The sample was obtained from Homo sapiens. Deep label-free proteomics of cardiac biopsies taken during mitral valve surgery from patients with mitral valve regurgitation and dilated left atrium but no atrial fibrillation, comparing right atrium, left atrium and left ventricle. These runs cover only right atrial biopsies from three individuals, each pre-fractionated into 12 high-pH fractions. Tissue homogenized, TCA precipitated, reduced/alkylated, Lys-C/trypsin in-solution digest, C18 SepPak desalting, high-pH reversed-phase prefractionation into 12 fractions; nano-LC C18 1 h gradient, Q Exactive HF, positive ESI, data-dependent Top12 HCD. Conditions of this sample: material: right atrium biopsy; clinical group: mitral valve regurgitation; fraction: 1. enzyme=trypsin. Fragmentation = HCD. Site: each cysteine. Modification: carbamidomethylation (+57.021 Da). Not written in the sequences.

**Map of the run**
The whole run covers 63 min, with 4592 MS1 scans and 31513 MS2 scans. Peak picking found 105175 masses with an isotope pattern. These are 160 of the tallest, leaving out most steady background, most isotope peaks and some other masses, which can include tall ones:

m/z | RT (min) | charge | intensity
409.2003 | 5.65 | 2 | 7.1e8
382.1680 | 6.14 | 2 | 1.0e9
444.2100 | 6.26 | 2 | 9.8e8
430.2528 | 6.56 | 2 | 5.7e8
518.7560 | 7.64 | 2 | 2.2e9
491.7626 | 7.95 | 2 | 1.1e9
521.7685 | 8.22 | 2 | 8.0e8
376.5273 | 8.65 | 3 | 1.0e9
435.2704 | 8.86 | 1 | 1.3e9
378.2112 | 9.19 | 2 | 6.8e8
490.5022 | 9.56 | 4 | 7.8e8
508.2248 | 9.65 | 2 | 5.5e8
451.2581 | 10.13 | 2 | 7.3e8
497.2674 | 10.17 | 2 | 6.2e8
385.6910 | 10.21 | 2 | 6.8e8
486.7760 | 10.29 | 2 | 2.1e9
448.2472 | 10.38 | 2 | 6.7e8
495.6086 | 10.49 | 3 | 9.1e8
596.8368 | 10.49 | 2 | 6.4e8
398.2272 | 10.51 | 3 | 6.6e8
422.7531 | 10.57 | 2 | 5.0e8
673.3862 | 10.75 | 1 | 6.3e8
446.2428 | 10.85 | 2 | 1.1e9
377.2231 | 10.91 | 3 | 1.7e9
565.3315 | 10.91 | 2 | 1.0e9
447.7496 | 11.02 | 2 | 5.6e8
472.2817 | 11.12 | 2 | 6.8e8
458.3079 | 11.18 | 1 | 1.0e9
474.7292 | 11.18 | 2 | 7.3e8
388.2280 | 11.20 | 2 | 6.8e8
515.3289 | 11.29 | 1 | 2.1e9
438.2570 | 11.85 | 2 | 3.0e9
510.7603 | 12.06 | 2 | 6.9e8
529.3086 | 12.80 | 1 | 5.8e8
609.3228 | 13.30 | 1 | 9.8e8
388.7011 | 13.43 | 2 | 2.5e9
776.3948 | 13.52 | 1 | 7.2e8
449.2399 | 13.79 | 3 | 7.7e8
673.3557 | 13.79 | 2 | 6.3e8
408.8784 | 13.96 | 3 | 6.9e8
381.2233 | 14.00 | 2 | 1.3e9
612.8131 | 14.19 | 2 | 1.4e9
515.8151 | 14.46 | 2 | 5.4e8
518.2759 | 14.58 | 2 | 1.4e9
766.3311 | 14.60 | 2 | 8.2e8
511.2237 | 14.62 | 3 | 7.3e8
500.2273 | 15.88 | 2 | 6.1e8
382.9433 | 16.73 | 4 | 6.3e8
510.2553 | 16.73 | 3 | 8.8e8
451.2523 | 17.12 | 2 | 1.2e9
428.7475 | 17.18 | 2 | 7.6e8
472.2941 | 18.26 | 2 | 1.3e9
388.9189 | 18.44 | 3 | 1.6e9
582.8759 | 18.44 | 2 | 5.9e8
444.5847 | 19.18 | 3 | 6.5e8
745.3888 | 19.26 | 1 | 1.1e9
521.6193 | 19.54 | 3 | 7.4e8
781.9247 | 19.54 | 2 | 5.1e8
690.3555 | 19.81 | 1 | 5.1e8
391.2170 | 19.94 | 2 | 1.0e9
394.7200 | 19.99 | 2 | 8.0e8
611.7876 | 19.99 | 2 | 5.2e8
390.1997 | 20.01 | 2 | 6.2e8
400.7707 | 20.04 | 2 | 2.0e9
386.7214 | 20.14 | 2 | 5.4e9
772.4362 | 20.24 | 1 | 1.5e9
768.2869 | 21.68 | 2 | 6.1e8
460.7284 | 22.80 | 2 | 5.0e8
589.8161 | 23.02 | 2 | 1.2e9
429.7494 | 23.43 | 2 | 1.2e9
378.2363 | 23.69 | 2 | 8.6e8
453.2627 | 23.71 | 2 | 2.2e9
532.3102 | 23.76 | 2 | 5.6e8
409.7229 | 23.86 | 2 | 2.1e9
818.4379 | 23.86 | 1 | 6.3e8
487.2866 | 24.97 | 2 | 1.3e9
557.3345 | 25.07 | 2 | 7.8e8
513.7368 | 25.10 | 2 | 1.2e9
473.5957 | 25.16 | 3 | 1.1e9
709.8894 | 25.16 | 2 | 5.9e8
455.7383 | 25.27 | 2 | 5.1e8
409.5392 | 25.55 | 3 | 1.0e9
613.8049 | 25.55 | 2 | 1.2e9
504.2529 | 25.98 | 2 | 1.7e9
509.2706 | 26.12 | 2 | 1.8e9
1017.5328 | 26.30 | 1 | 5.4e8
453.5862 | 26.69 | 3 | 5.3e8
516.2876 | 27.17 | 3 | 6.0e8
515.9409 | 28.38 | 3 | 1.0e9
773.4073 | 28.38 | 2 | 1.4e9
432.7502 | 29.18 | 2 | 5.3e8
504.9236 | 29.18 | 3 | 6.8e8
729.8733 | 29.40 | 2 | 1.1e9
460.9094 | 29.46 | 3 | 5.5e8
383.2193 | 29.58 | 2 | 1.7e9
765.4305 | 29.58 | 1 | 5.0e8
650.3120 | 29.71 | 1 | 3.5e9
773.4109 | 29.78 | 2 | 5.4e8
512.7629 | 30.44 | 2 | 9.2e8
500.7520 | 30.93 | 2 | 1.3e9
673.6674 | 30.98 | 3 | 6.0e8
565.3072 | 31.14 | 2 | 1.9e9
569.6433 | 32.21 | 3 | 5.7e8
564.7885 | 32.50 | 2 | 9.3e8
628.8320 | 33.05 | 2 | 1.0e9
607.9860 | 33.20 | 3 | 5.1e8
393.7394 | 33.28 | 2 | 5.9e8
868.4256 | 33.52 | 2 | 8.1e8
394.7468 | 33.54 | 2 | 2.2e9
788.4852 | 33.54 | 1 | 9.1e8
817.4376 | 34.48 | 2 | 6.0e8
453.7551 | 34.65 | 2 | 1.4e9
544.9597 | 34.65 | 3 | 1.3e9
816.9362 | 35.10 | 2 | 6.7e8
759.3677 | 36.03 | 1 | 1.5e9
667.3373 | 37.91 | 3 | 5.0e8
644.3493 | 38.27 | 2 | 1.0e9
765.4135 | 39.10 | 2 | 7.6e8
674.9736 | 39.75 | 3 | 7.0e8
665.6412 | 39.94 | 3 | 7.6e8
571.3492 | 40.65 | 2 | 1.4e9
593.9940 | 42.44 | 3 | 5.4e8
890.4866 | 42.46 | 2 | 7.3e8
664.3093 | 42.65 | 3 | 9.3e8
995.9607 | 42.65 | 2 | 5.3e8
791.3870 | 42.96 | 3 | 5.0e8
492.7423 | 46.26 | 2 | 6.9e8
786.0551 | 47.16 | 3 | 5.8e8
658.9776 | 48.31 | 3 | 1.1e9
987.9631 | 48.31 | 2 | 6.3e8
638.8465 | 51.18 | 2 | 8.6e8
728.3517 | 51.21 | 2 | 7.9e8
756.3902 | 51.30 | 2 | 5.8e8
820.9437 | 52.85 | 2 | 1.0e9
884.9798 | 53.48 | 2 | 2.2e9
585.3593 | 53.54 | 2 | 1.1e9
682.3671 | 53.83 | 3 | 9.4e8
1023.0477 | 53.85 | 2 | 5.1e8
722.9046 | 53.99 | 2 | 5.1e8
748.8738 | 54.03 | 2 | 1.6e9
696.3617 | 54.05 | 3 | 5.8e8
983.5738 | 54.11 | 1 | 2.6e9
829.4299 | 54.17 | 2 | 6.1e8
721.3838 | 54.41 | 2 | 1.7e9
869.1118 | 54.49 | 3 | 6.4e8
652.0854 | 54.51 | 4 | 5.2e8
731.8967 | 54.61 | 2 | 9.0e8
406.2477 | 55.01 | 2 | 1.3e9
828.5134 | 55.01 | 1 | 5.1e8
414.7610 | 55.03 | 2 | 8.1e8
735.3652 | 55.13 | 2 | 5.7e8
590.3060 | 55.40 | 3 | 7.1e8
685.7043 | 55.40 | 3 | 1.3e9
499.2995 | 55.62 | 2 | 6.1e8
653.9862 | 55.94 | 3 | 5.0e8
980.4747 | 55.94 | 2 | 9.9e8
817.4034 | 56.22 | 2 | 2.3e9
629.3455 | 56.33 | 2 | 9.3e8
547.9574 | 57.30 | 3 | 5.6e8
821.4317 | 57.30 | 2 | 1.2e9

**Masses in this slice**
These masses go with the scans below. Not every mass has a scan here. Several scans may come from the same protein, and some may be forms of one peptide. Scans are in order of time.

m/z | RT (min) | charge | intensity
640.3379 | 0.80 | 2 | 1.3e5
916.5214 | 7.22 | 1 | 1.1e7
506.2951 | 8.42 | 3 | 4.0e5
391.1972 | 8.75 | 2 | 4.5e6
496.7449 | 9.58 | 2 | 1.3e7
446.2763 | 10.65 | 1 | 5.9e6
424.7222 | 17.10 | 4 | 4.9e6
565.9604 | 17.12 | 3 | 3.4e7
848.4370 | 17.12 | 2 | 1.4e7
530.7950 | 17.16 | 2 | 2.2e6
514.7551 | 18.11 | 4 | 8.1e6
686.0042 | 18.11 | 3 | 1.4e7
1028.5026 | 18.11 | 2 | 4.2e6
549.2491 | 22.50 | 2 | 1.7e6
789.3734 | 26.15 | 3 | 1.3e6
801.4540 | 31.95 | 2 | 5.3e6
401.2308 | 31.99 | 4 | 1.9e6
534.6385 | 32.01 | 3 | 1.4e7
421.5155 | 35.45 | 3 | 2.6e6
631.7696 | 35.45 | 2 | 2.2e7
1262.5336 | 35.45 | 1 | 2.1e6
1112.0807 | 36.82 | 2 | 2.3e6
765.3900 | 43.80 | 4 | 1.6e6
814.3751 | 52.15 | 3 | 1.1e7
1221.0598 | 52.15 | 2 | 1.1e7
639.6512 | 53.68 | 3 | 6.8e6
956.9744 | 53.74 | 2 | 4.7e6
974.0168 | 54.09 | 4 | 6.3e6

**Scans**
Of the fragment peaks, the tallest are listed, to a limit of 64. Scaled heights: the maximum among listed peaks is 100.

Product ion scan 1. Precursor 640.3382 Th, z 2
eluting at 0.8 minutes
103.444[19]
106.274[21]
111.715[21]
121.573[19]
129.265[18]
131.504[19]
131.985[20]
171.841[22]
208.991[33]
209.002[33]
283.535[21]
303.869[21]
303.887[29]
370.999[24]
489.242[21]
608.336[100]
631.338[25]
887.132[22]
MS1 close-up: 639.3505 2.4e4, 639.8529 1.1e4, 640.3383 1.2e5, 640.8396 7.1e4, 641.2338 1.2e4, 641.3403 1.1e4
Peak assignments: none
Top hit: unknown

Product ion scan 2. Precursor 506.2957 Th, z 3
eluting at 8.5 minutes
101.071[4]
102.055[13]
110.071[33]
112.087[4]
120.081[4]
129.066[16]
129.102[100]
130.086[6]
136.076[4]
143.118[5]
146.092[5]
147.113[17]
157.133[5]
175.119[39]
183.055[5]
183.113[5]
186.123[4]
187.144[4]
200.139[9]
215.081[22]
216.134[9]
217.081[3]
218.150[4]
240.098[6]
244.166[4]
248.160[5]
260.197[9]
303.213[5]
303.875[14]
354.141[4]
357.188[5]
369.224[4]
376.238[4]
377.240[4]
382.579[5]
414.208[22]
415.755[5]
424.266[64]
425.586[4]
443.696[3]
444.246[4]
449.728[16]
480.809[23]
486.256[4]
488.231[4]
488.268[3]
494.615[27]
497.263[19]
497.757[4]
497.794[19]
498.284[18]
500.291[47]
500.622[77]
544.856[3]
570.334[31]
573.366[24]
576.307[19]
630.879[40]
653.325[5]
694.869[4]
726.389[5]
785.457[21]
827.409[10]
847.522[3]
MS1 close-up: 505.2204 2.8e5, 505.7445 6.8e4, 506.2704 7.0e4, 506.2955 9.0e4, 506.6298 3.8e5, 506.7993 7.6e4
Peak assignments: 175.12 y1 +R; 369.22 y3 +PP; 847.52 y7; 424.27 y7++; 480.81 y8++ +I; 544.86 y9++ +K; 573.37 y10++ +G; 382.58 y10+++; 630.88 y11++ +N[Deamidated]; 415.76 y7-NH3++; 240.10 b2-NH3; 354.14 b3-H2O; 653.33 b6-NH3; 488.27 b9-NH3++; 101.07 a1; 500.29 precursor-H2O+++; 500.62 precursor-NH3+++; 112.09 immonium R-NH3
Top hit: QQN[Deamidated]GKIPPKRPPR
Confidence: 90%
Could also be: n/a

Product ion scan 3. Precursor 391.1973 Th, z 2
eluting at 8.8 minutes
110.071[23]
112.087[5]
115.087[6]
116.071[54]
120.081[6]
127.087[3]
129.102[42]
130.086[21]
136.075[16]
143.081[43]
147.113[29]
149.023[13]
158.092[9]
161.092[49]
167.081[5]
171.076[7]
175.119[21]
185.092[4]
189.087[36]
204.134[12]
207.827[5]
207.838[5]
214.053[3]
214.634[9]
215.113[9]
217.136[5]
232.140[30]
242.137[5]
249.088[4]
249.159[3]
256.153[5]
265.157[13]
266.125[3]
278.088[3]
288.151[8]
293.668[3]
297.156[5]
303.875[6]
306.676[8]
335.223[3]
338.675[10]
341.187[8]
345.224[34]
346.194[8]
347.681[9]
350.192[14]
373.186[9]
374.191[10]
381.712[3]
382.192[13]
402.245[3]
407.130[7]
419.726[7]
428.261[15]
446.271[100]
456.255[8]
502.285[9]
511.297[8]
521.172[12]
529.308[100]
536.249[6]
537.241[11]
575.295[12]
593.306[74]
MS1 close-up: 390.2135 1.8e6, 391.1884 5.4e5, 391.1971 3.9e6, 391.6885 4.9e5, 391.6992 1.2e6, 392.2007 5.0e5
Peak assignments: 175.12 y1 +R; 232.14 y2 +G; 345.22 y3 +L; 446.27 y4 +T; 593.31 y5 +M[Oxidation]; 297.16 y5++; 347.68 y6++ +T; 189.09 b2 +ST; 158.09 y1-NH3; 215.11 y2-NH3; 428.26 y4-H2O; 214.63 y4-H2O++; 529.31 y5-CH4SO; 575.30 y5-H2O; 265.16 y5-CH4SO++; 288.15 y5-H2O++; 338.68 y6-H2O++; 171.08 b2-H2O; 161.09 a2; 382.19 precursor-H2O++; 249.09 TM[Oxidation] internal; 112.09 immonium R-NH3
Top hit: STM[Oxidation]TLGR
Confidence: 99%
Could also be: n/a

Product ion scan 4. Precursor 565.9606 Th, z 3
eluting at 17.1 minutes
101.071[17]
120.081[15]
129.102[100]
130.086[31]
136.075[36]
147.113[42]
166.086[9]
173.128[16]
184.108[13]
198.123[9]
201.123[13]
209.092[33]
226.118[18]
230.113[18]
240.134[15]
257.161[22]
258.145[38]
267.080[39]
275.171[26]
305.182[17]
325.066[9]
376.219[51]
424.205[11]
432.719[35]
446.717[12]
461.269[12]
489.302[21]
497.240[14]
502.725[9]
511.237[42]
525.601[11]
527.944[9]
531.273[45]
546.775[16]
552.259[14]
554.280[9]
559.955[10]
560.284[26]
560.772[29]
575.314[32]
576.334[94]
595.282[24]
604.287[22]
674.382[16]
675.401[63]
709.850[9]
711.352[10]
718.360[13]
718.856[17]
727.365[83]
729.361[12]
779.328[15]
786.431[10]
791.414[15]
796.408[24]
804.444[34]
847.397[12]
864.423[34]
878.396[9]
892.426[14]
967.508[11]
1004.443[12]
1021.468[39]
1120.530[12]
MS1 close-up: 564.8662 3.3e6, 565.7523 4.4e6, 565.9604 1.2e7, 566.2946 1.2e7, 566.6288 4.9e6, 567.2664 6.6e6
Peak assignments: 147.11 y1 +K; 275.17 y2 +Q; 376.22 y3 +T; 489.30 y4 +L; 576.33 y5 +S; 675.40 y6 +V; 804.44 y7 +E; 967.51 y8 +Y; 727.37 y12++; 791.41 y13++ +K; 527.94 y13+++; 729.36 b6; 892.43 b7 +Y; 446.72 b7++; 1021.47 b8 +E; 511.24 b8++; 1120.53 b9 +V; 560.77 b9++; 604.29 b10++ +S; 711.35 b12++ +LT; 129.10 y1-H2O; 130.09 y1-NH3; 257.16 y2-H2O; 258.15 y2-NH3; 786.43 y7-H2O; 718.36 y12-H2O++; 718.86 y12-NH3++; 226.12 b2-NH3; 1004.44 b8-NH3; 502.73 b8-NH3++; 552.26 b9-NH3++; 595.28 b10-H2O++; 559.96 precursor-H2O+++; 560.28 precursor-NH3+++; 173.13 SL-CO internal; 201.12 SL internal; 230.11 TQ internal; 101.07 immonium Q; 136.08 immonium Y
Top hit: NKNRESYEVSLTQK
Confidence: 99%
Could also be: n/a

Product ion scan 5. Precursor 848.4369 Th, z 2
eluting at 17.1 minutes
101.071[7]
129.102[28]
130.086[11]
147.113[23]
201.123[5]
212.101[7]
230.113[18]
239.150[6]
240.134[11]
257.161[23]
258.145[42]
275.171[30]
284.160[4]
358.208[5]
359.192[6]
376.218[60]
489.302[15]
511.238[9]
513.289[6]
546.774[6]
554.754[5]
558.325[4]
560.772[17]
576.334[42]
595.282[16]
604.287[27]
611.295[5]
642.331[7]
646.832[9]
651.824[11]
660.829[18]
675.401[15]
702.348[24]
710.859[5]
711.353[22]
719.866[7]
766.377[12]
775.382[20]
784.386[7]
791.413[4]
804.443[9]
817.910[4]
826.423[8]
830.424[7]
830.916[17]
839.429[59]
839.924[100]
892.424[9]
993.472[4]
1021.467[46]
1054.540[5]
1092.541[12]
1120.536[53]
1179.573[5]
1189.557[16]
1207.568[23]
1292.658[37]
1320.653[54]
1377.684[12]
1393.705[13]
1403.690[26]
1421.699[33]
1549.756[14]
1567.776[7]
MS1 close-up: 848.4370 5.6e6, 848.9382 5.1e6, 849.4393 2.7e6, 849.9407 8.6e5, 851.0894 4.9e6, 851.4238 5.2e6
The same neutral mass as scan 4, at another charge and at about the same time. Recurring here: that scan's y1, y2, y3, y4, y5, y6, y7 and y13++.
Peak assignments: 147.11 y1 +K; 275.17 y2 +Q; 376.22 y3 +T; 489.30 y4 +L; 576.33 y5 +S; 675.40 y6 +V; 804.44 y7 +E; 1054.54 y9 +SY; 791.41 y13++; 513.29 b4; 642.33 b5 +E; 892.42 b7 +SY; 1021.47 b8 +E; 511.24 b8++; 1120.54 b9 +V; 560.77 b9++; 1207.57 b10 +S; 604.29 b10++; 1320.65 b11 +L; 660.83 b11++; 1421.70 b12 +T; 711.35 b12++; 1549.76 b13 +Q; 775.38 b13++; 129.10 y1-H2O; 130.09 y1-NH3; 257.16 y2-H2O; 258.15 y2-NH3; 358.21 y3-H2O; 359.19 y3-NH3; 558.33 y5-H2O; 1189.56 b10-H2O; 595.28 b10-H2O++; 651.82 b11-H2O++; 1403.69 b12-H2O; 702.35 b12-H2O++; 766.38 b13-H2O++; 993.47 a8; 1092.54 a9; 1179.57 a10; 1292.66 a11; 1393.71 a12; 839.43 precursor-H2O++; 839.92 precursor-NH3++; 201.12 SL internal; 212.10 TQ-H2O internal; 230.11 TQ internal; 101.07 immonium Q
Top hit: NKNRESYEVSLTQK
Confidence: 99%
Could also be: n/a

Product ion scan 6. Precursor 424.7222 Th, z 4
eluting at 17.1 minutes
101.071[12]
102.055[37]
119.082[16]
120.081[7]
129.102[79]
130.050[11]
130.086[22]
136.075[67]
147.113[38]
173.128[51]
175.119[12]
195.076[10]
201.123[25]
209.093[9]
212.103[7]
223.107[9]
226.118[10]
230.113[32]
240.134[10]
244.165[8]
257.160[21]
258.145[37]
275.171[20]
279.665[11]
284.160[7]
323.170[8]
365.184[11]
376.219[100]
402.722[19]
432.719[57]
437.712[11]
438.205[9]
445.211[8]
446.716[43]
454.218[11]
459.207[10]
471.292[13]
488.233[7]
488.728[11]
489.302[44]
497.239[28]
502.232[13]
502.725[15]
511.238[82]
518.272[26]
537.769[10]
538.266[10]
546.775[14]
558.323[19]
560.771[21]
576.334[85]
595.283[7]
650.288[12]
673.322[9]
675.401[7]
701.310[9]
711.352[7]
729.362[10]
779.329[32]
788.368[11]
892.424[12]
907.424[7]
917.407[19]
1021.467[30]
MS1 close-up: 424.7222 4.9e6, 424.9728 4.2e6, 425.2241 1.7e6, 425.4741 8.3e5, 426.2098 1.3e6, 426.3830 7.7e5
Same neutral mass as scan 4, in a different charge state and at about the same time. The peaks in common include that scan's b9++, b12++, y1, y2, y3, y4, y5 and y6.
Peak assignments: 147.11 y1 +K; 275.17 y2 +Q; 376.22 y3 +T; 489.30 y4 +L; 576.33 y5 +S; 675.40 y6 +V; 402.72 y7++ +E; 729.36 b6; 365.18 b6++; 892.42 b7 +Y; 446.72 b7++; 1021.47 b8 +E; 511.24 b8++; 560.77 b9++ +V; 711.35 b12++ +SLT; 129.10 y1-H2O; 130.09 y1-NH3; 257.16 y2-H2O; 258.15 y2-NH3; 471.29 y4-H2O; 558.32 y5-H2O; 279.67 y5-H2O++; 226.12 b2-NH3; 437.71 b7-H2O++; 438.21 b7-NH3++; 502.23 b8-H2O++; 502.73 b8-NH3++; 595.28 b10-H2O++; 173.13 SL-CO internal; 201.12 SL internal; 212.10 TQ-H2O internal; 230.11 TQ internal; 101.07 immonium Q; 102.06 immonium E; 136.08 immonium Y
Top hit: NKNRESYEVSLTQK
Confidence: 99%
Could also be: n/a

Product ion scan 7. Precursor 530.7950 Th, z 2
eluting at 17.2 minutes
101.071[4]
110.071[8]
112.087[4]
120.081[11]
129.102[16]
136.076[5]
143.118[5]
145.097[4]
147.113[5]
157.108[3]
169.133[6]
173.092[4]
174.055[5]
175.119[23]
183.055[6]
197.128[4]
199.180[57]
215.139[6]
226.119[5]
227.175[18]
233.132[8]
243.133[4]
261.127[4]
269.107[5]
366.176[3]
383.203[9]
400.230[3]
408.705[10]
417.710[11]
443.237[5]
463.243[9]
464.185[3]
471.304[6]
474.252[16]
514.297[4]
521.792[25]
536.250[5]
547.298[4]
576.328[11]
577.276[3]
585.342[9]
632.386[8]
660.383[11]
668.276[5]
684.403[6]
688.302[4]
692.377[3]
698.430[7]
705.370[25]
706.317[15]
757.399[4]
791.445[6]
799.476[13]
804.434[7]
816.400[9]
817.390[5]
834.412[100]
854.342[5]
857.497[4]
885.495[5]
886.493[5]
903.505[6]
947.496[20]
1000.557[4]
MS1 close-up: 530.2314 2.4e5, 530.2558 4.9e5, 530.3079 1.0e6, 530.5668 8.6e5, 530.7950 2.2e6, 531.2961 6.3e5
Peak assignments: 147.11 y1 +K; 463.24 y3 +CR; 576.33 y4 +I; 705.37 y5 +E; 834.41 y6 +E; 417.71 y6++; 947.50 y7 +I; 474.25 y7++; 227.18 b2 +II; 129.10 y1-H2O; 816.40 y6-H2O; 817.39 y6-NH3; 408.71 y6-H2O++; 199.18 a2; 521.79 precursor-H2O++; 215.14 IE-CO internal; 243.13 IE internal; 112.09 immonium R-NH3
Top hit: IIEEICRK
Confidence: 99%
Could also be: n/a

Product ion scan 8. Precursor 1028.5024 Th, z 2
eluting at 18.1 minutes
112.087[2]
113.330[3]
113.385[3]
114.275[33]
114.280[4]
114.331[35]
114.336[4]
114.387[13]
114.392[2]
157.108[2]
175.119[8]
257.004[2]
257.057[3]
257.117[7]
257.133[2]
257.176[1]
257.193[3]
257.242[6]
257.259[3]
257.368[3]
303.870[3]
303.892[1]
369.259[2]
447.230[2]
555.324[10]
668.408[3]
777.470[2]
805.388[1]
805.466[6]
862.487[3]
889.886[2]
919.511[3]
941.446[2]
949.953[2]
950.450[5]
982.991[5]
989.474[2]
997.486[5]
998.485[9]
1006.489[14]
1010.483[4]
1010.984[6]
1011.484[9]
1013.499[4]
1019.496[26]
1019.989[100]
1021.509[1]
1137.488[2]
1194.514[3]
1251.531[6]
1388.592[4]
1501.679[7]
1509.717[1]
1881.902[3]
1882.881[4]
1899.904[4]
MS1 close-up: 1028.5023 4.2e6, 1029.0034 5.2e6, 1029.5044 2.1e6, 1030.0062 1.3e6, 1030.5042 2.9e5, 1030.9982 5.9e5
Peak assignments: 175.12 y1 +R; 447.23 y4 +GTN; 1137.49 y11; 1194.51 y12 +G; 1251.53 y13 +G; 1388.59 y14 +H; 1501.68 y15 +L; 1899.90 y19; 950.45 y19++; 369.26 b3 +RVL; 555.32 b5 +GQ[Deamidated]; 668.41 b6 +L; 805.47 b7 +H; 862.49 b8 +G; 919.51 b9 +G; 805.39 b16++; 941.45 b19++ +GTN; 157.11 y1-H2O; 1882.88 y19-NH3; 777.47 a7; 1019.50 precursor-H2O++; 1019.99 precursor-NH3++; 112.09 immonium R-NH3
Top hit: RVLGQ[Deamidated]LHGGPSSCSATGTNR
Confidence: 90%
Could also be: n/a

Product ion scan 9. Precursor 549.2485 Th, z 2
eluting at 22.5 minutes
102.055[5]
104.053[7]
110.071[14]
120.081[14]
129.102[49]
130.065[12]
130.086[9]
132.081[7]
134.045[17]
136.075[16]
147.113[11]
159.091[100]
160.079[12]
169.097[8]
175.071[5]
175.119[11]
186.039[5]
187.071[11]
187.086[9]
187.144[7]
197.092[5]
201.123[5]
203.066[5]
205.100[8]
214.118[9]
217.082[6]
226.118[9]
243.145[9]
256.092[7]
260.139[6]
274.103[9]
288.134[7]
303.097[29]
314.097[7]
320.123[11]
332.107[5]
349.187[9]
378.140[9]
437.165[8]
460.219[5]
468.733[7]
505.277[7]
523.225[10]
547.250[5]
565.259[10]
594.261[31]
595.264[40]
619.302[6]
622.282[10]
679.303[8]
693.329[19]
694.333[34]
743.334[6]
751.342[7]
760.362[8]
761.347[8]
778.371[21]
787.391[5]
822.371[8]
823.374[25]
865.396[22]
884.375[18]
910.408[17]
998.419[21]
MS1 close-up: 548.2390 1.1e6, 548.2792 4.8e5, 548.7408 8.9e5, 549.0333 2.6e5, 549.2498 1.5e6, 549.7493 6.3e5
Peak assignments: 134.05 y1 +D; 320.12 y2 +W; 884.38 y7; 998.42 y8 +N; 214.12 b2 +VN; 505.28 b4 +KY; 778.37 b7 +GDT; 197.09 b2-NH3; 760.36 b7-H2O; 761.35 b7-NH3; 256.09 GDT-H2O internal; 274.10 GDT internal; 349.19 KYG internal; 437.17 YGDT internal; 136.08 immonium Y; 159.09 immonium W
Top hit: VNKYGDTWD
Confidence: 98%
Could also be: n/a

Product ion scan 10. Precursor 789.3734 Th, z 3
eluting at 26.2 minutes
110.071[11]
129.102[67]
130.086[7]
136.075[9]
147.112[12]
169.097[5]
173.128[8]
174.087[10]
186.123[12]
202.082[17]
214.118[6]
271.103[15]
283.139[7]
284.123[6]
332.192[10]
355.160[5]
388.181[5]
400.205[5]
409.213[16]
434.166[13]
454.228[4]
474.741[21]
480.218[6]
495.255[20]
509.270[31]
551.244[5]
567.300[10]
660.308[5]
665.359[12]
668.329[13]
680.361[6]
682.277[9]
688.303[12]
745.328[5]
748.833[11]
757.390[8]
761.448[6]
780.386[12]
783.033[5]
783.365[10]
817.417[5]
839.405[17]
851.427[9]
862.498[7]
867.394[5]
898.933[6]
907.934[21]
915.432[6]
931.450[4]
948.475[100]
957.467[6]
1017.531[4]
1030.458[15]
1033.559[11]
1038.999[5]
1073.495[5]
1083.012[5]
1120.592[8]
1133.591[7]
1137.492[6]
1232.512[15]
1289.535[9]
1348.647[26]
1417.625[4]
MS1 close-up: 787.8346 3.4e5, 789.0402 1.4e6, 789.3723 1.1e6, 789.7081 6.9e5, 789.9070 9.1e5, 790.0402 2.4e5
Peak assignments: none
Top hit: unassigned

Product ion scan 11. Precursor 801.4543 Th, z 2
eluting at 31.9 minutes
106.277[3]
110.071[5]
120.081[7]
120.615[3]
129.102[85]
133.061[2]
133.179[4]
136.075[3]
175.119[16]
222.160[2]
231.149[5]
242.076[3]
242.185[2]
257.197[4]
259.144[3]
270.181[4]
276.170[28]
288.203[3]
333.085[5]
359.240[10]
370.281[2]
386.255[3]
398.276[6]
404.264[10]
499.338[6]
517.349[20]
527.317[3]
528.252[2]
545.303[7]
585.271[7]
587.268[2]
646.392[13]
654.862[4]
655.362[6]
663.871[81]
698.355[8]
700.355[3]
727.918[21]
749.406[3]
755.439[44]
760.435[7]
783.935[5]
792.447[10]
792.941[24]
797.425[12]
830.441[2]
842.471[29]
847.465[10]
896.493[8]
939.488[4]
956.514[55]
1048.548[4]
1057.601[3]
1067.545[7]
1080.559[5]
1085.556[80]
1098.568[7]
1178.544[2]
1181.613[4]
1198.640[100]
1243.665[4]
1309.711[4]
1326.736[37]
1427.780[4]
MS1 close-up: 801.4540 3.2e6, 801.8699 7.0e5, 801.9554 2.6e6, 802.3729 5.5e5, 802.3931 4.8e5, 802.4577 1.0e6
Peak assignments: 175.12 y1 +R; 288.20 y2 +L; 359.24 y3 +A; 545.30 y5 +GE; 755.44 y7 +PL; 842.47 y8 +S; 956.51 y9 +N; 1085.56 y10 +E; 1198.64 y11 +L; 1326.74 y12 +K; 663.87 y12++; 727.92 y13++ +K; 276.17 b2 +FK; 404.26 b3 +K; 517.35 b4 +L; 646.39 b5 +E; 760.44 b6 +N; 847.47 b7 +S; 1057.60 b9 +PL; 1243.67 b11 +GE; 1427.78 b13 +AL; 939.49 y9-NH3; 1067.55 y10-H2O; 1181.61 y11-NH3; 1309.71 y12-NH3; 654.86 y12-H2O++; 655.36 y12-NH3++; 259.14 b2-NH3; 386.26 b3-H2O; 499.34 b4-H2O; 830.44 b7-NH3; 792.45 precursor-H2O++; 792.94 precursor-NH3++; 242.19 KL internal; 257.20 KK internal; 370.28 KKL internal; 120.08 immonium F
Top hit: FKKLENSPLGEALR
Confidence: 99%
Could also be: n/a

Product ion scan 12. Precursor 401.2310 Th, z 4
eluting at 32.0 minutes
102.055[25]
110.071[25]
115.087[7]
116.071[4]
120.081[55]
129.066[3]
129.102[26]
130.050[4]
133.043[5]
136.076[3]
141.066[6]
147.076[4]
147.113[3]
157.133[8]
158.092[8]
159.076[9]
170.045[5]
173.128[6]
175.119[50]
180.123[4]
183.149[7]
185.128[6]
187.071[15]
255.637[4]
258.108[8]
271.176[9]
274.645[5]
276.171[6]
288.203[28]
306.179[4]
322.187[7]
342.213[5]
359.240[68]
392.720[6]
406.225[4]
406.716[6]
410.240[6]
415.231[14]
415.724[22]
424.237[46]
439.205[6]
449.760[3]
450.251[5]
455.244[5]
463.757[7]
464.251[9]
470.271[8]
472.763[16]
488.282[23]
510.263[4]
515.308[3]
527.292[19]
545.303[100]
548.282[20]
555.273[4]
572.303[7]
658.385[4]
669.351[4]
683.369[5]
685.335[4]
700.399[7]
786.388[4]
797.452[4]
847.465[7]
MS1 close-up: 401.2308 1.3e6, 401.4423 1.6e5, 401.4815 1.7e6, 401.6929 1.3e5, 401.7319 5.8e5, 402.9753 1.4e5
Same neutral mass as scan 11, in a different charge state and at about the same time. Shared peaks include scan 11's b2, b7, y1, y2, y3 and y5.
Peak assignments: 175.12 y1 +R; 288.20 y2 +L; 359.24 y3 +A; 180.12 y3++; 488.28 y4 +E; 545.30 y5 +G; 658.39 y6 +L; 276.17 b2 +FK; 847.47 b7; 424.24 b7++; 472.76 b8++ +P; 415.23 b11+++ +LGE; 158.09 y1-NH3; 271.18 y2-NH3; 342.21 y3-NH3; 470.27 y4-H2O; 527.29 y5-H2O; 415.72 b7-NH3++; 463.76 b8-H2O++; 464.25 b8-NH3++; 157.13 AL-CO internal; 159.08 GE-CO internal; 185.13 AL internal; 187.07 GE internal; 258.11 GEA internal; 102.06 immonium E; 120.08 immonium F
Top hit: FKKLENSPLGEALR
Confidence: 98%
Could also be: n/a

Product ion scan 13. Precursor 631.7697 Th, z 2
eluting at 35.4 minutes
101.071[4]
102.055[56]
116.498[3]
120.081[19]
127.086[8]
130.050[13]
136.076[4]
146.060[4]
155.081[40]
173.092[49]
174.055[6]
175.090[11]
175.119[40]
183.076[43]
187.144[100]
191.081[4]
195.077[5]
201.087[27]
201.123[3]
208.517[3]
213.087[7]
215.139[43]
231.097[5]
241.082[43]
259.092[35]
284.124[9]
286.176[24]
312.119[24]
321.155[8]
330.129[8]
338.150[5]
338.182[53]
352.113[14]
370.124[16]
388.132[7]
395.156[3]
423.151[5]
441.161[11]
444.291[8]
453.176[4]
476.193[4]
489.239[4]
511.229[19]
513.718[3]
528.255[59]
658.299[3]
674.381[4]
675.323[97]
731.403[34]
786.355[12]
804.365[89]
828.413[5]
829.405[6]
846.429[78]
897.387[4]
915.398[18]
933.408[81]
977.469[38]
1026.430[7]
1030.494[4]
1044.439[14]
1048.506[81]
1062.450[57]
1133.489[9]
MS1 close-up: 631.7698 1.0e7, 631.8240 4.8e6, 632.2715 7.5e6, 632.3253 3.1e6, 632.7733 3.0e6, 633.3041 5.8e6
Peak assignments: 175.12 y1 +R; 338.18 y2 +Y; 528.26 y3 +W[Trp->Kynurenin]; 675.32 y4 +F; 804.37 y5 +E; 933.41 y6 +E; 1062.45 y7 +E; 1133.49 y8 +A; 201.09 b2 +EA; 330.13 b3 +E; 321.16 y2-NH3; 511.23 y3-NH3; 658.30 y4-NH3; 786.36 y5-H2O; 915.40 y6-H2O; 1044.44 y7-H2O; 183.08 b2-H2O; 312.12 b3-H2O; 441.16 b4-H2O; 102.06 a1; 173.09 a2; 231.10 EE-CO internal; 241.08 EE-H2O internal; 259.09 EE internal; 338.15 FW[Trp->Kynurenin] internal; 370.12 EEE-H2O internal; 388.13 EEE internal; 120.08 immonium F; 136.08 immonium Y
Top hit: EAEEEFW[Trp->Kynurenin]YR
Confidence: 90%
Could also be: n/a

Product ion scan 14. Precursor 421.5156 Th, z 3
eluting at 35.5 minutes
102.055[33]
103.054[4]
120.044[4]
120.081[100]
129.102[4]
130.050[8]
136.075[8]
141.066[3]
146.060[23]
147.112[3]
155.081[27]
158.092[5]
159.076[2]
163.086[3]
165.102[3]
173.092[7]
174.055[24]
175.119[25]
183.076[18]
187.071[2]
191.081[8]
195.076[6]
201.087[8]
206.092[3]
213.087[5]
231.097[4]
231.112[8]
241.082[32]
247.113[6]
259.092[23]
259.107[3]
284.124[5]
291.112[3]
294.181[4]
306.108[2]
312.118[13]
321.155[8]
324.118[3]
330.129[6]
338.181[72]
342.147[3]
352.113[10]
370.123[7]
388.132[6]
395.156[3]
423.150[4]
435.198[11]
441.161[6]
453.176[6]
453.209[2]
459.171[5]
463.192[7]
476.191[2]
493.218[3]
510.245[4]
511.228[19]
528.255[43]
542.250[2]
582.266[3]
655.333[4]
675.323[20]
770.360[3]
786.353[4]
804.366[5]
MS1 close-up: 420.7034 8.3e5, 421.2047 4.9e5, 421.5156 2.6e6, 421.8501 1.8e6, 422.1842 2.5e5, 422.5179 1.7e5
Same neutral mass as scan 13, in a different charge state and at about the same time. Shared peaks include scan 13's b2, b3, y1, y2, y3, y4 and y5.
Peak assignments: 175.12 y1 +R; 338.18 y2 +Y; 528.26 y3 +W[Trp->Kynurenin]; 675.32 y4 +F; 804.37 y5 +E; 201.09 b2 +EA; 330.13 b3 +E; 459.17 b4 +E; 158.09 y1-NH3; 321.16 y2-NH3; 510.25 y3-H2O; 511.23 y3-NH3; 786.35 y5-H2O; 183.08 b2-H2O; 312.12 b3-H2O; 441.16 b4-H2O; 102.06 a1; 173.09 a2; 231.10 EE-CO internal; 241.08 EE-H2O internal; 259.09 EE internal; 370.12 EEE-H2O internal; 388.13 EEE internal; 120.08 immonium F; 136.08 immonium Y
Top hit: EAEEEFW[Trp->Kynurenin]YR
Confidence: 90%
Could also be: n/a

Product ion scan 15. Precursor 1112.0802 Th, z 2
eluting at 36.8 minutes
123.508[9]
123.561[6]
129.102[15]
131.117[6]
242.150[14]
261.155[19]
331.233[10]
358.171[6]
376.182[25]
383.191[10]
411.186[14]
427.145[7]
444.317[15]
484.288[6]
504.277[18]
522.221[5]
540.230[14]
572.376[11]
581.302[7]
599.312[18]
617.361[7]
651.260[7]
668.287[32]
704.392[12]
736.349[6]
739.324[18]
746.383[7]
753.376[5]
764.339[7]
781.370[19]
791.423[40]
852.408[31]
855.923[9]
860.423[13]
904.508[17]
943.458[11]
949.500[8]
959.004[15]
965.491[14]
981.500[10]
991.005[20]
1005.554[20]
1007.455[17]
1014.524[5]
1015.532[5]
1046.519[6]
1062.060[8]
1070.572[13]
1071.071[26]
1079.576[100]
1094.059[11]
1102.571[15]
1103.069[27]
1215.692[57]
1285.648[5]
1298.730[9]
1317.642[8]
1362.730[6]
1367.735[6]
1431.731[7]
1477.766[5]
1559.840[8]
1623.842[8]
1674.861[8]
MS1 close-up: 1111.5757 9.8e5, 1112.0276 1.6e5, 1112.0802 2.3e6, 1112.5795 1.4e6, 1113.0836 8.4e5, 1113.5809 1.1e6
Peak assignments: 261.16 y3 +GGK; 376.18 y4 +D; 504.28 y5 +K; 617.36 y6 +L; 704.39 y7 +S; 791.42 y8 +S; 904.51 y9 +I; 1005.55 y10 +T; 1215.69 y12 +PL; 1362.73 y13 +M[Oxidation]; 1623.84 y15 +FN; 991.01 y19++; 242.15 b2 +LQ; 484.29 b5 +GGK; 599.31 b6 +D; 746.38 b7 +F; 860.42 b8 +N; 1007.46 b9 +M[Oxidation]; 1431.73 b13; 981.50 b18++; 129.10 y1-H2O; 358.17 y4-H2O; 1298.73 y13-CH4SO; 1559.84 y15-CH4SO; 1674.86 y16-CH4SO; 959.00 y19-CH4SO++; 1046.52 y20-NH3++; 581.30 b6-H2O; 943.46 b9-CH4SO; 1367.74 b13-CH4SO; 1079.58 precursor-CH4SO++; 1102.57 precursor-H2O++; 1103.07 precursor-NH3++
Top hit: LQGGKDFNM[Oxidation]PLTISSLKDGGK isolated at M+1
Confidence: 99%
Could also be: n/a

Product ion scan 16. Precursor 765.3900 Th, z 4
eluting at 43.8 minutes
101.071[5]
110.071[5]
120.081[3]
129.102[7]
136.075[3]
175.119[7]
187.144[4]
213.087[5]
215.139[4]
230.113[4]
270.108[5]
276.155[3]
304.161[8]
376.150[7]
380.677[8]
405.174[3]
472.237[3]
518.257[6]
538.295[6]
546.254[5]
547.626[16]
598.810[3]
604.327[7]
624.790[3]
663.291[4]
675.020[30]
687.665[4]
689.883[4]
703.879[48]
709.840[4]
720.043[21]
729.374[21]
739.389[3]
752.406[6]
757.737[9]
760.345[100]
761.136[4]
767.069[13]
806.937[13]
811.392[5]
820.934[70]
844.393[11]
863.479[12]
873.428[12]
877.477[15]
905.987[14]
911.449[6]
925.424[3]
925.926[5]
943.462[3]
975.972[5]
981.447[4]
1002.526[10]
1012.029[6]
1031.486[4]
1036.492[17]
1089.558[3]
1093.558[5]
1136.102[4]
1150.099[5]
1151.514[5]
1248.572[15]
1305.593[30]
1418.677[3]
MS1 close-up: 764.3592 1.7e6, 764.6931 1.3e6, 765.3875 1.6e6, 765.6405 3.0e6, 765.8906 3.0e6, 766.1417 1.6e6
Peak assignments: 175.12 y1 +R; 304.16 y2 +E; 663.29 y5 +TEE; 760.35 y6 +P; 380.68 y6++; 873.43 y7 +I; 1036.49 y8 +Y; 1151.51 y9 +D; 1248.57 y10 +P; 624.79 y10++; 1305.59 y11 +G; 1418.68 y12 +I; 709.84 y12++; 844.39 b7; 943.46 b8 +V; 472.24 b8++; 598.81 b10++ +PR; 703.88 b12++ +PI; 752.41 b13++ +P; 820.93 b14++ +H; 547.63 b14+++; 877.48 b15++ +I; 905.99 b16++ +G; 604.33 b16+++; 1012.03 b18++ +PD; 675.02 b18+++; 1093.56 b19++ +Y; 729.37 b19+++; 1150.10 b20++ +I; 767.07 b20+++; 761.14 precursor-NH3++++; 213.09 PD internal; 270.11 GPD internal; 376.15 PDY internal; 110.07 immonium H; 120.08 immonium F; 136.08 immonium Y
Top hit: FREPNAEVPRPIPHIGPDYIPTEEER
Confidence: 99%
Could also be: n/a

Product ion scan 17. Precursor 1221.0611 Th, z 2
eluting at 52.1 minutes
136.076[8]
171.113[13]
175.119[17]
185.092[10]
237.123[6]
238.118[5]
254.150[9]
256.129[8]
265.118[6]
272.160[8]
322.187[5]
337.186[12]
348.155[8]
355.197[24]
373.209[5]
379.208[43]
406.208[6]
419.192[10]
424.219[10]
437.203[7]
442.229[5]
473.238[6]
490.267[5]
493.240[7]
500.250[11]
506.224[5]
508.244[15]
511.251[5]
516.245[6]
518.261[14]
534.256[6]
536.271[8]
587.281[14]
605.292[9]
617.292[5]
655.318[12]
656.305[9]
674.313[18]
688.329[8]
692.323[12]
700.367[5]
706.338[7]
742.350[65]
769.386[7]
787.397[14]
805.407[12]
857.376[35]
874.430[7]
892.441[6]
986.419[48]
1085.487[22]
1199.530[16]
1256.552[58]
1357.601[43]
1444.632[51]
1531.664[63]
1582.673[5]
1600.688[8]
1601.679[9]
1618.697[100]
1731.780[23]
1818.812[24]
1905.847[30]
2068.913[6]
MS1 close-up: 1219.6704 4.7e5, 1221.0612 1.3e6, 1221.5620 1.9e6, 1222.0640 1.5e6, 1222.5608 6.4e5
Peak assignments: 175.12 y1 +R; 322.19 y2 +F; 379.21 y3 +G; 655.32 y5 +FE; 742.35 y6 +S; 857.38 y7 +D; 986.42 y8 +E; 1085.49 y9 +V; 1199.53 y10 +N; 1256.55 y11 +G; 1357.60 y12 +T; 1444.63 y13 +S; 1531.66 y14 +S; 1618.70 y15 +S; 1731.78 y16 +L; 1818.81 y17 +S; 1905.85 y18 +S; 2068.91 y19 +Y; 171.11 b2 +VA; 272.16 b3 +T; 373.21 b4 +T; 536.27 b5 +Y; 1600.69 y15-H2O; 1601.68 y15-NH3; 254.15 b3-H2O; 355.20 b4-H2O; 518.26 b5-H2O; 605.29 b6-H2O; 692.32 b7-H2O; 805.41 b8-H2O; 892.44 b9-H2O; 237.12 TY-CO internal; 265.12 TY internal; 437.20 ATTY internal; 136.08 immonium Y
Top hit: VATTYSSLSSSTGNVEDSFEGFR
Confidence: 99%
Could also be: n/a

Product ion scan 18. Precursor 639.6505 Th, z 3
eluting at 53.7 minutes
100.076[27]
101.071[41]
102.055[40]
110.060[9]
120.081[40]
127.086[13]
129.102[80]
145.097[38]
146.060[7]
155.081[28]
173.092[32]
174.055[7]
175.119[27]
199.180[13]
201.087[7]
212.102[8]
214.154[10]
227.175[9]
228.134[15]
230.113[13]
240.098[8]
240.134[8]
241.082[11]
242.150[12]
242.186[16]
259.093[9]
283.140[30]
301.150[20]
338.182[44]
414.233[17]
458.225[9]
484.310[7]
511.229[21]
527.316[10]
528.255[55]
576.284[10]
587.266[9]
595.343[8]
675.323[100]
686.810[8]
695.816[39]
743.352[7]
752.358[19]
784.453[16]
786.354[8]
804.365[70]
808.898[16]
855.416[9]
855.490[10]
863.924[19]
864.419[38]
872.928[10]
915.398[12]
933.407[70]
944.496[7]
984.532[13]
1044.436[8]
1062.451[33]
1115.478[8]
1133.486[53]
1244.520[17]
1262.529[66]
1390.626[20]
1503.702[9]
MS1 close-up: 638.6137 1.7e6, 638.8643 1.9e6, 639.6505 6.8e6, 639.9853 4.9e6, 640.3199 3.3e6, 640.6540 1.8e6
Compared with scan 14, the neutral mass is about 654.40 Da heavier. Recurring here: scan 14's y1, y2, y3, y4 and y5. Moved by the same mass: that scan's b2 to 855.49 (b8 here), b3 to 984.53 (b9 here).
Peak assignments: 175.12 y1 +R; 338.18 y2 +Y; 528.26 y3 +W[Trp->Kynurenin]; 675.32 y4 +F; 804.37 y5 +E; 933.41 y6 +E; 1062.45 y7 +E; 1133.49 y8 +A; 1262.53 y9 +E; 1390.63 y10 +K; 695.82 y10++; 1503.70 y11 +L; 752.36 y11++; 808.90 y12++ +L; 872.93 y13++ +Q; 173.09 b2 +AT; 301.15 b3 +Q; 414.23 b4 +L; 527.32 b5 +L; 784.45 b7 +KE; 855.49 b8 +A; 984.53 b9 +E; 511.23 y3-NH3; 786.35 y5-H2O; 915.40 y6-H2O; 1044.44 y7-H2O; 1115.48 y8-H2O; 1244.52 y9-H2O; 686.81 y10-H2O++; 743.35 y11-H2O++; 863.92 y13-H2O++; 864.42 y13-NH3++; 155.08 b2-H2O; 283.14 b3-H2O; 145.10 a2; 199.18 LL-CO internal; 201.09 EA internal; 212.10 TQ-H2O internal; 214.15 QL-CO internal; 227.18 LL internal; 230.11 TQ internal; 241.08 EE-H2O internal; 242.15 QL internal; 242.19 LK internal; 259.09 EE internal; 458.23 KEAE internal; 484.31 LLKE internal; 101.07 immonium Q; 102.06 immonium E; 120.08 immonium F
Top hit: ATQLLKEAEEEFW[Trp->Kynurenin]YR
Confidence: 90%
Could also be: n/a

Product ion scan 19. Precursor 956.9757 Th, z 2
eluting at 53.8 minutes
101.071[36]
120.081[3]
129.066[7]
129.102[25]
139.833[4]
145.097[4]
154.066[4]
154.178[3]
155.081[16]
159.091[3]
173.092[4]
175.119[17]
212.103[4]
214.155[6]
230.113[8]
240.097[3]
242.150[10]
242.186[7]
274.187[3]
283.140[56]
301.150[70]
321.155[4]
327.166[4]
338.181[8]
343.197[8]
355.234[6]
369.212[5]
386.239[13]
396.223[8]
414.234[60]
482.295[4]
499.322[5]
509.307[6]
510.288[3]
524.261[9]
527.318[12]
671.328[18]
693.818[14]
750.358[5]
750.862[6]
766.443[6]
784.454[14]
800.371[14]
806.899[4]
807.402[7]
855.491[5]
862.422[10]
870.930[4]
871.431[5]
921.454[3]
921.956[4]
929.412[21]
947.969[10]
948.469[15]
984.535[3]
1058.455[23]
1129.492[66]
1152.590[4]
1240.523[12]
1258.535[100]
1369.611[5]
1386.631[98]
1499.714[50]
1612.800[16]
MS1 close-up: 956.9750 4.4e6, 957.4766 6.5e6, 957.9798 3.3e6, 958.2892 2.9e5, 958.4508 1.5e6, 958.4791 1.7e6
Compared with scan 18, this peptide measures about 3.99 Da lighter. Recurring here: that scan's b3, b4, b5, b7, b8, b9, y1 and y2. Moved by the same mass: that scan's y3 to 524.26, y4 to 671.33, y5 to 800.37, y6 to 929.41, y7 to 1058.46.
Peak assignments: 175.12 y1 +R; 338.18 y2 +Y; 524.26 y3 +W; 671.33 y4 +F; 800.37 y5 +E; 929.41 y6 +E; 1058.46 y7 +E; 1129.49 y8 +A; 1258.54 y9 +E; 1386.63 y10 +K; 693.82 y10++; 1499.71 y11 +L; 750.36 y11++; 1612.80 y12 +L; 806.90 y12++; 870.93 y13++ +Q; 921.45 y14++ +T; 173.09 b2 +AT; 301.15 b3 +Q; 414.23 b4 +L; 527.32 b5 +L; 784.45 b7 +KE; 855.49 b8 +A; 984.54 b9 +E; 321.16 y2-NH3; 1240.52 y9-H2O; 1369.61 y10-NH3; 862.42 y13-NH3++; 155.08 b2-H2O; 283.14 b3-H2O; 396.22 b4-H2O; 509.31 b5-H2O; 510.29 b5-NH3; 766.44 b7-H2O; 145.10 a2; 386.24 a4; 499.32 a5; 947.97 precursor-H2O++; 948.47 precursor-NH3++; 212.10 TQ-H2O internal; 214.16 QL-CO internal; 230.11 TQ internal; 242.15 QL internal; 242.19 LK internal; 343.20 TQL internal; 355.23 QLL internal; 101.07 immonium Q; 120.08 immonium F; 159.09 immonium W; 750.86 y11++ isotope; 807.40 y12++ isotope; 871.43 y13++ isotope; 921.96 y14++ isotope
Top hit: ATQLLKEAEEEFWYR
Confidence: 99%
Could also be: n/a

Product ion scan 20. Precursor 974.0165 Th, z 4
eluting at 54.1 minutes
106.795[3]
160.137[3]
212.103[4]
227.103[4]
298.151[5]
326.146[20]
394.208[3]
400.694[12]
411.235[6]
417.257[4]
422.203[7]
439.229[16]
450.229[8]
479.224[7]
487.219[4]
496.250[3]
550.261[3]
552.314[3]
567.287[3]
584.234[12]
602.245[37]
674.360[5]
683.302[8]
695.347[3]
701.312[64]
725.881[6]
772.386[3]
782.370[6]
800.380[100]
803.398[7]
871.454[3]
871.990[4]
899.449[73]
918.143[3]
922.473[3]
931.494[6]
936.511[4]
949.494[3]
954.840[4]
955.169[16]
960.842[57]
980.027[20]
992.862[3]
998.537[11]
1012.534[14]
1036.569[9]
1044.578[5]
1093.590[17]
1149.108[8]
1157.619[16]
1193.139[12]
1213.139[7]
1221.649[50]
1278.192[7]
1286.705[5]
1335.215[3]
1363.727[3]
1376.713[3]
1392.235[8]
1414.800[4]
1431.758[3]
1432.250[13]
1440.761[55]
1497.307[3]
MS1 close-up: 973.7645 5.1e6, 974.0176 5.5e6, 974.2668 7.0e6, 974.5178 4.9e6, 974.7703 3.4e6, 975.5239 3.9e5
Peak assignments: none
Top hit: no reliable match

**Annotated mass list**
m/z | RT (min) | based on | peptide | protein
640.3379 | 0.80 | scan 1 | unassigned | -
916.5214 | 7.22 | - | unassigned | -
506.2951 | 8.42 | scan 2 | QQN[Deamidated]GKIPPKRPPR | PDLIM5 (or a close relative)
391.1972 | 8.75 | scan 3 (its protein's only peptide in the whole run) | STM[Oxidation]TLGR | ERC1 (rests on one peptide)
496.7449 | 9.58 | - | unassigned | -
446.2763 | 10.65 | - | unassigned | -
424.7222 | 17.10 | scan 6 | NKNRESYEVSLTQK | OCIAD1
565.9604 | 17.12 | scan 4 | NKNRESYEVSLTQK | OCIAD1
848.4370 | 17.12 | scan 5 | NKNRESYEVSLTQK | OCIAD1
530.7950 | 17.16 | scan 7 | IIEEICRK | UBR3
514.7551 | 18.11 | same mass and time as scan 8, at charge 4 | RVLGQ[Deamidated]LHGGPSSCSATGTNR | Protease 1 (P15636) of Achromobacter lyticus, a contaminant
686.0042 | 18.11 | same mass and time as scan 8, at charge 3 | RVLGQ[Deamidated]LHGGPSSCSATGTNR | Protease 1 (P15636) of Achromobacter lyticus, a contaminant
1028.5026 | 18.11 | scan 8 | RVLGQ[Deamidated]LHGGPSSCSATGTNR | Protease 1 (P15636) of Achromobacter lyticus, a contaminant
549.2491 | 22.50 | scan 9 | VNKYGDTWD | OCIAD1
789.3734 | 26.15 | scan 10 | unassigned | -
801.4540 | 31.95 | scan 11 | FKKLENSPLGEALR | OCIAD1
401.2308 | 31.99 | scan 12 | FKKLENSPLGEALR | OCIAD1
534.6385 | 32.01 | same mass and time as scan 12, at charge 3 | FKKLENSPLGEALR | OCIAD1
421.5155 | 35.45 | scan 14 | EAEEEFW[Trp->Kynurenin]YR | NDUFB9
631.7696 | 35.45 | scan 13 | EAEEEFW[Trp->Kynurenin]YR | NDUFB9
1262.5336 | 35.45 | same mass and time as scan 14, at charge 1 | EAEEEFW[Trp->Kynurenin]YR | NDUFB9
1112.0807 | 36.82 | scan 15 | LQGGKDFNM[Oxidation]PLTISSLKDGGK isolated at M+1 | PDLIM5 (or a close relative)
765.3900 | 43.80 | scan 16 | FREPNAEVPRPIPHIGPDYIPTEEER | OCIAD1
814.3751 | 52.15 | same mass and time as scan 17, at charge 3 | VATTYSSLSSSTGNVEDSFEGFR | PDLIM5
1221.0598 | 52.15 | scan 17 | VATTYSSLSSSTGNVEDSFEGFR | PDLIM5
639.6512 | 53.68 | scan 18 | ATQLLKEAEEEFW[Trp->Kynurenin]YR | NDUFB9
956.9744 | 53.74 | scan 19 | ATQLLKEAEEEFWYR | NDUFB9
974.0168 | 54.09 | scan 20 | unassigned | -

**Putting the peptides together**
- Scans 2, 15 and 17: 3 peptides of Isoform 6 of PDZ and LIM domain protein 5 (PDLIM5, Q96HC4-6). These scans cover residues 18-38, 125-137 and 238-260 of its 625 residues. 2 of the peptides could also come from a close relative.
- Scans 4, 5, 6, 9, 11, 12 and 16: 4 peptides of OCIA domain-containing protein 1 (OCIAD1, Q9NX40). These scans cover residues 7-32, 102-115, 204-217 and 236-244 of its 245 residues.
- Scans 13, 14, 18 and 19: 2 peptides of NADH dehydrogenase [ubiquinone] 1 beta subcomplex subunit 9 (NDUFB9, Q9Y6M9). These scans cover residues 60-74 of its 179 residues.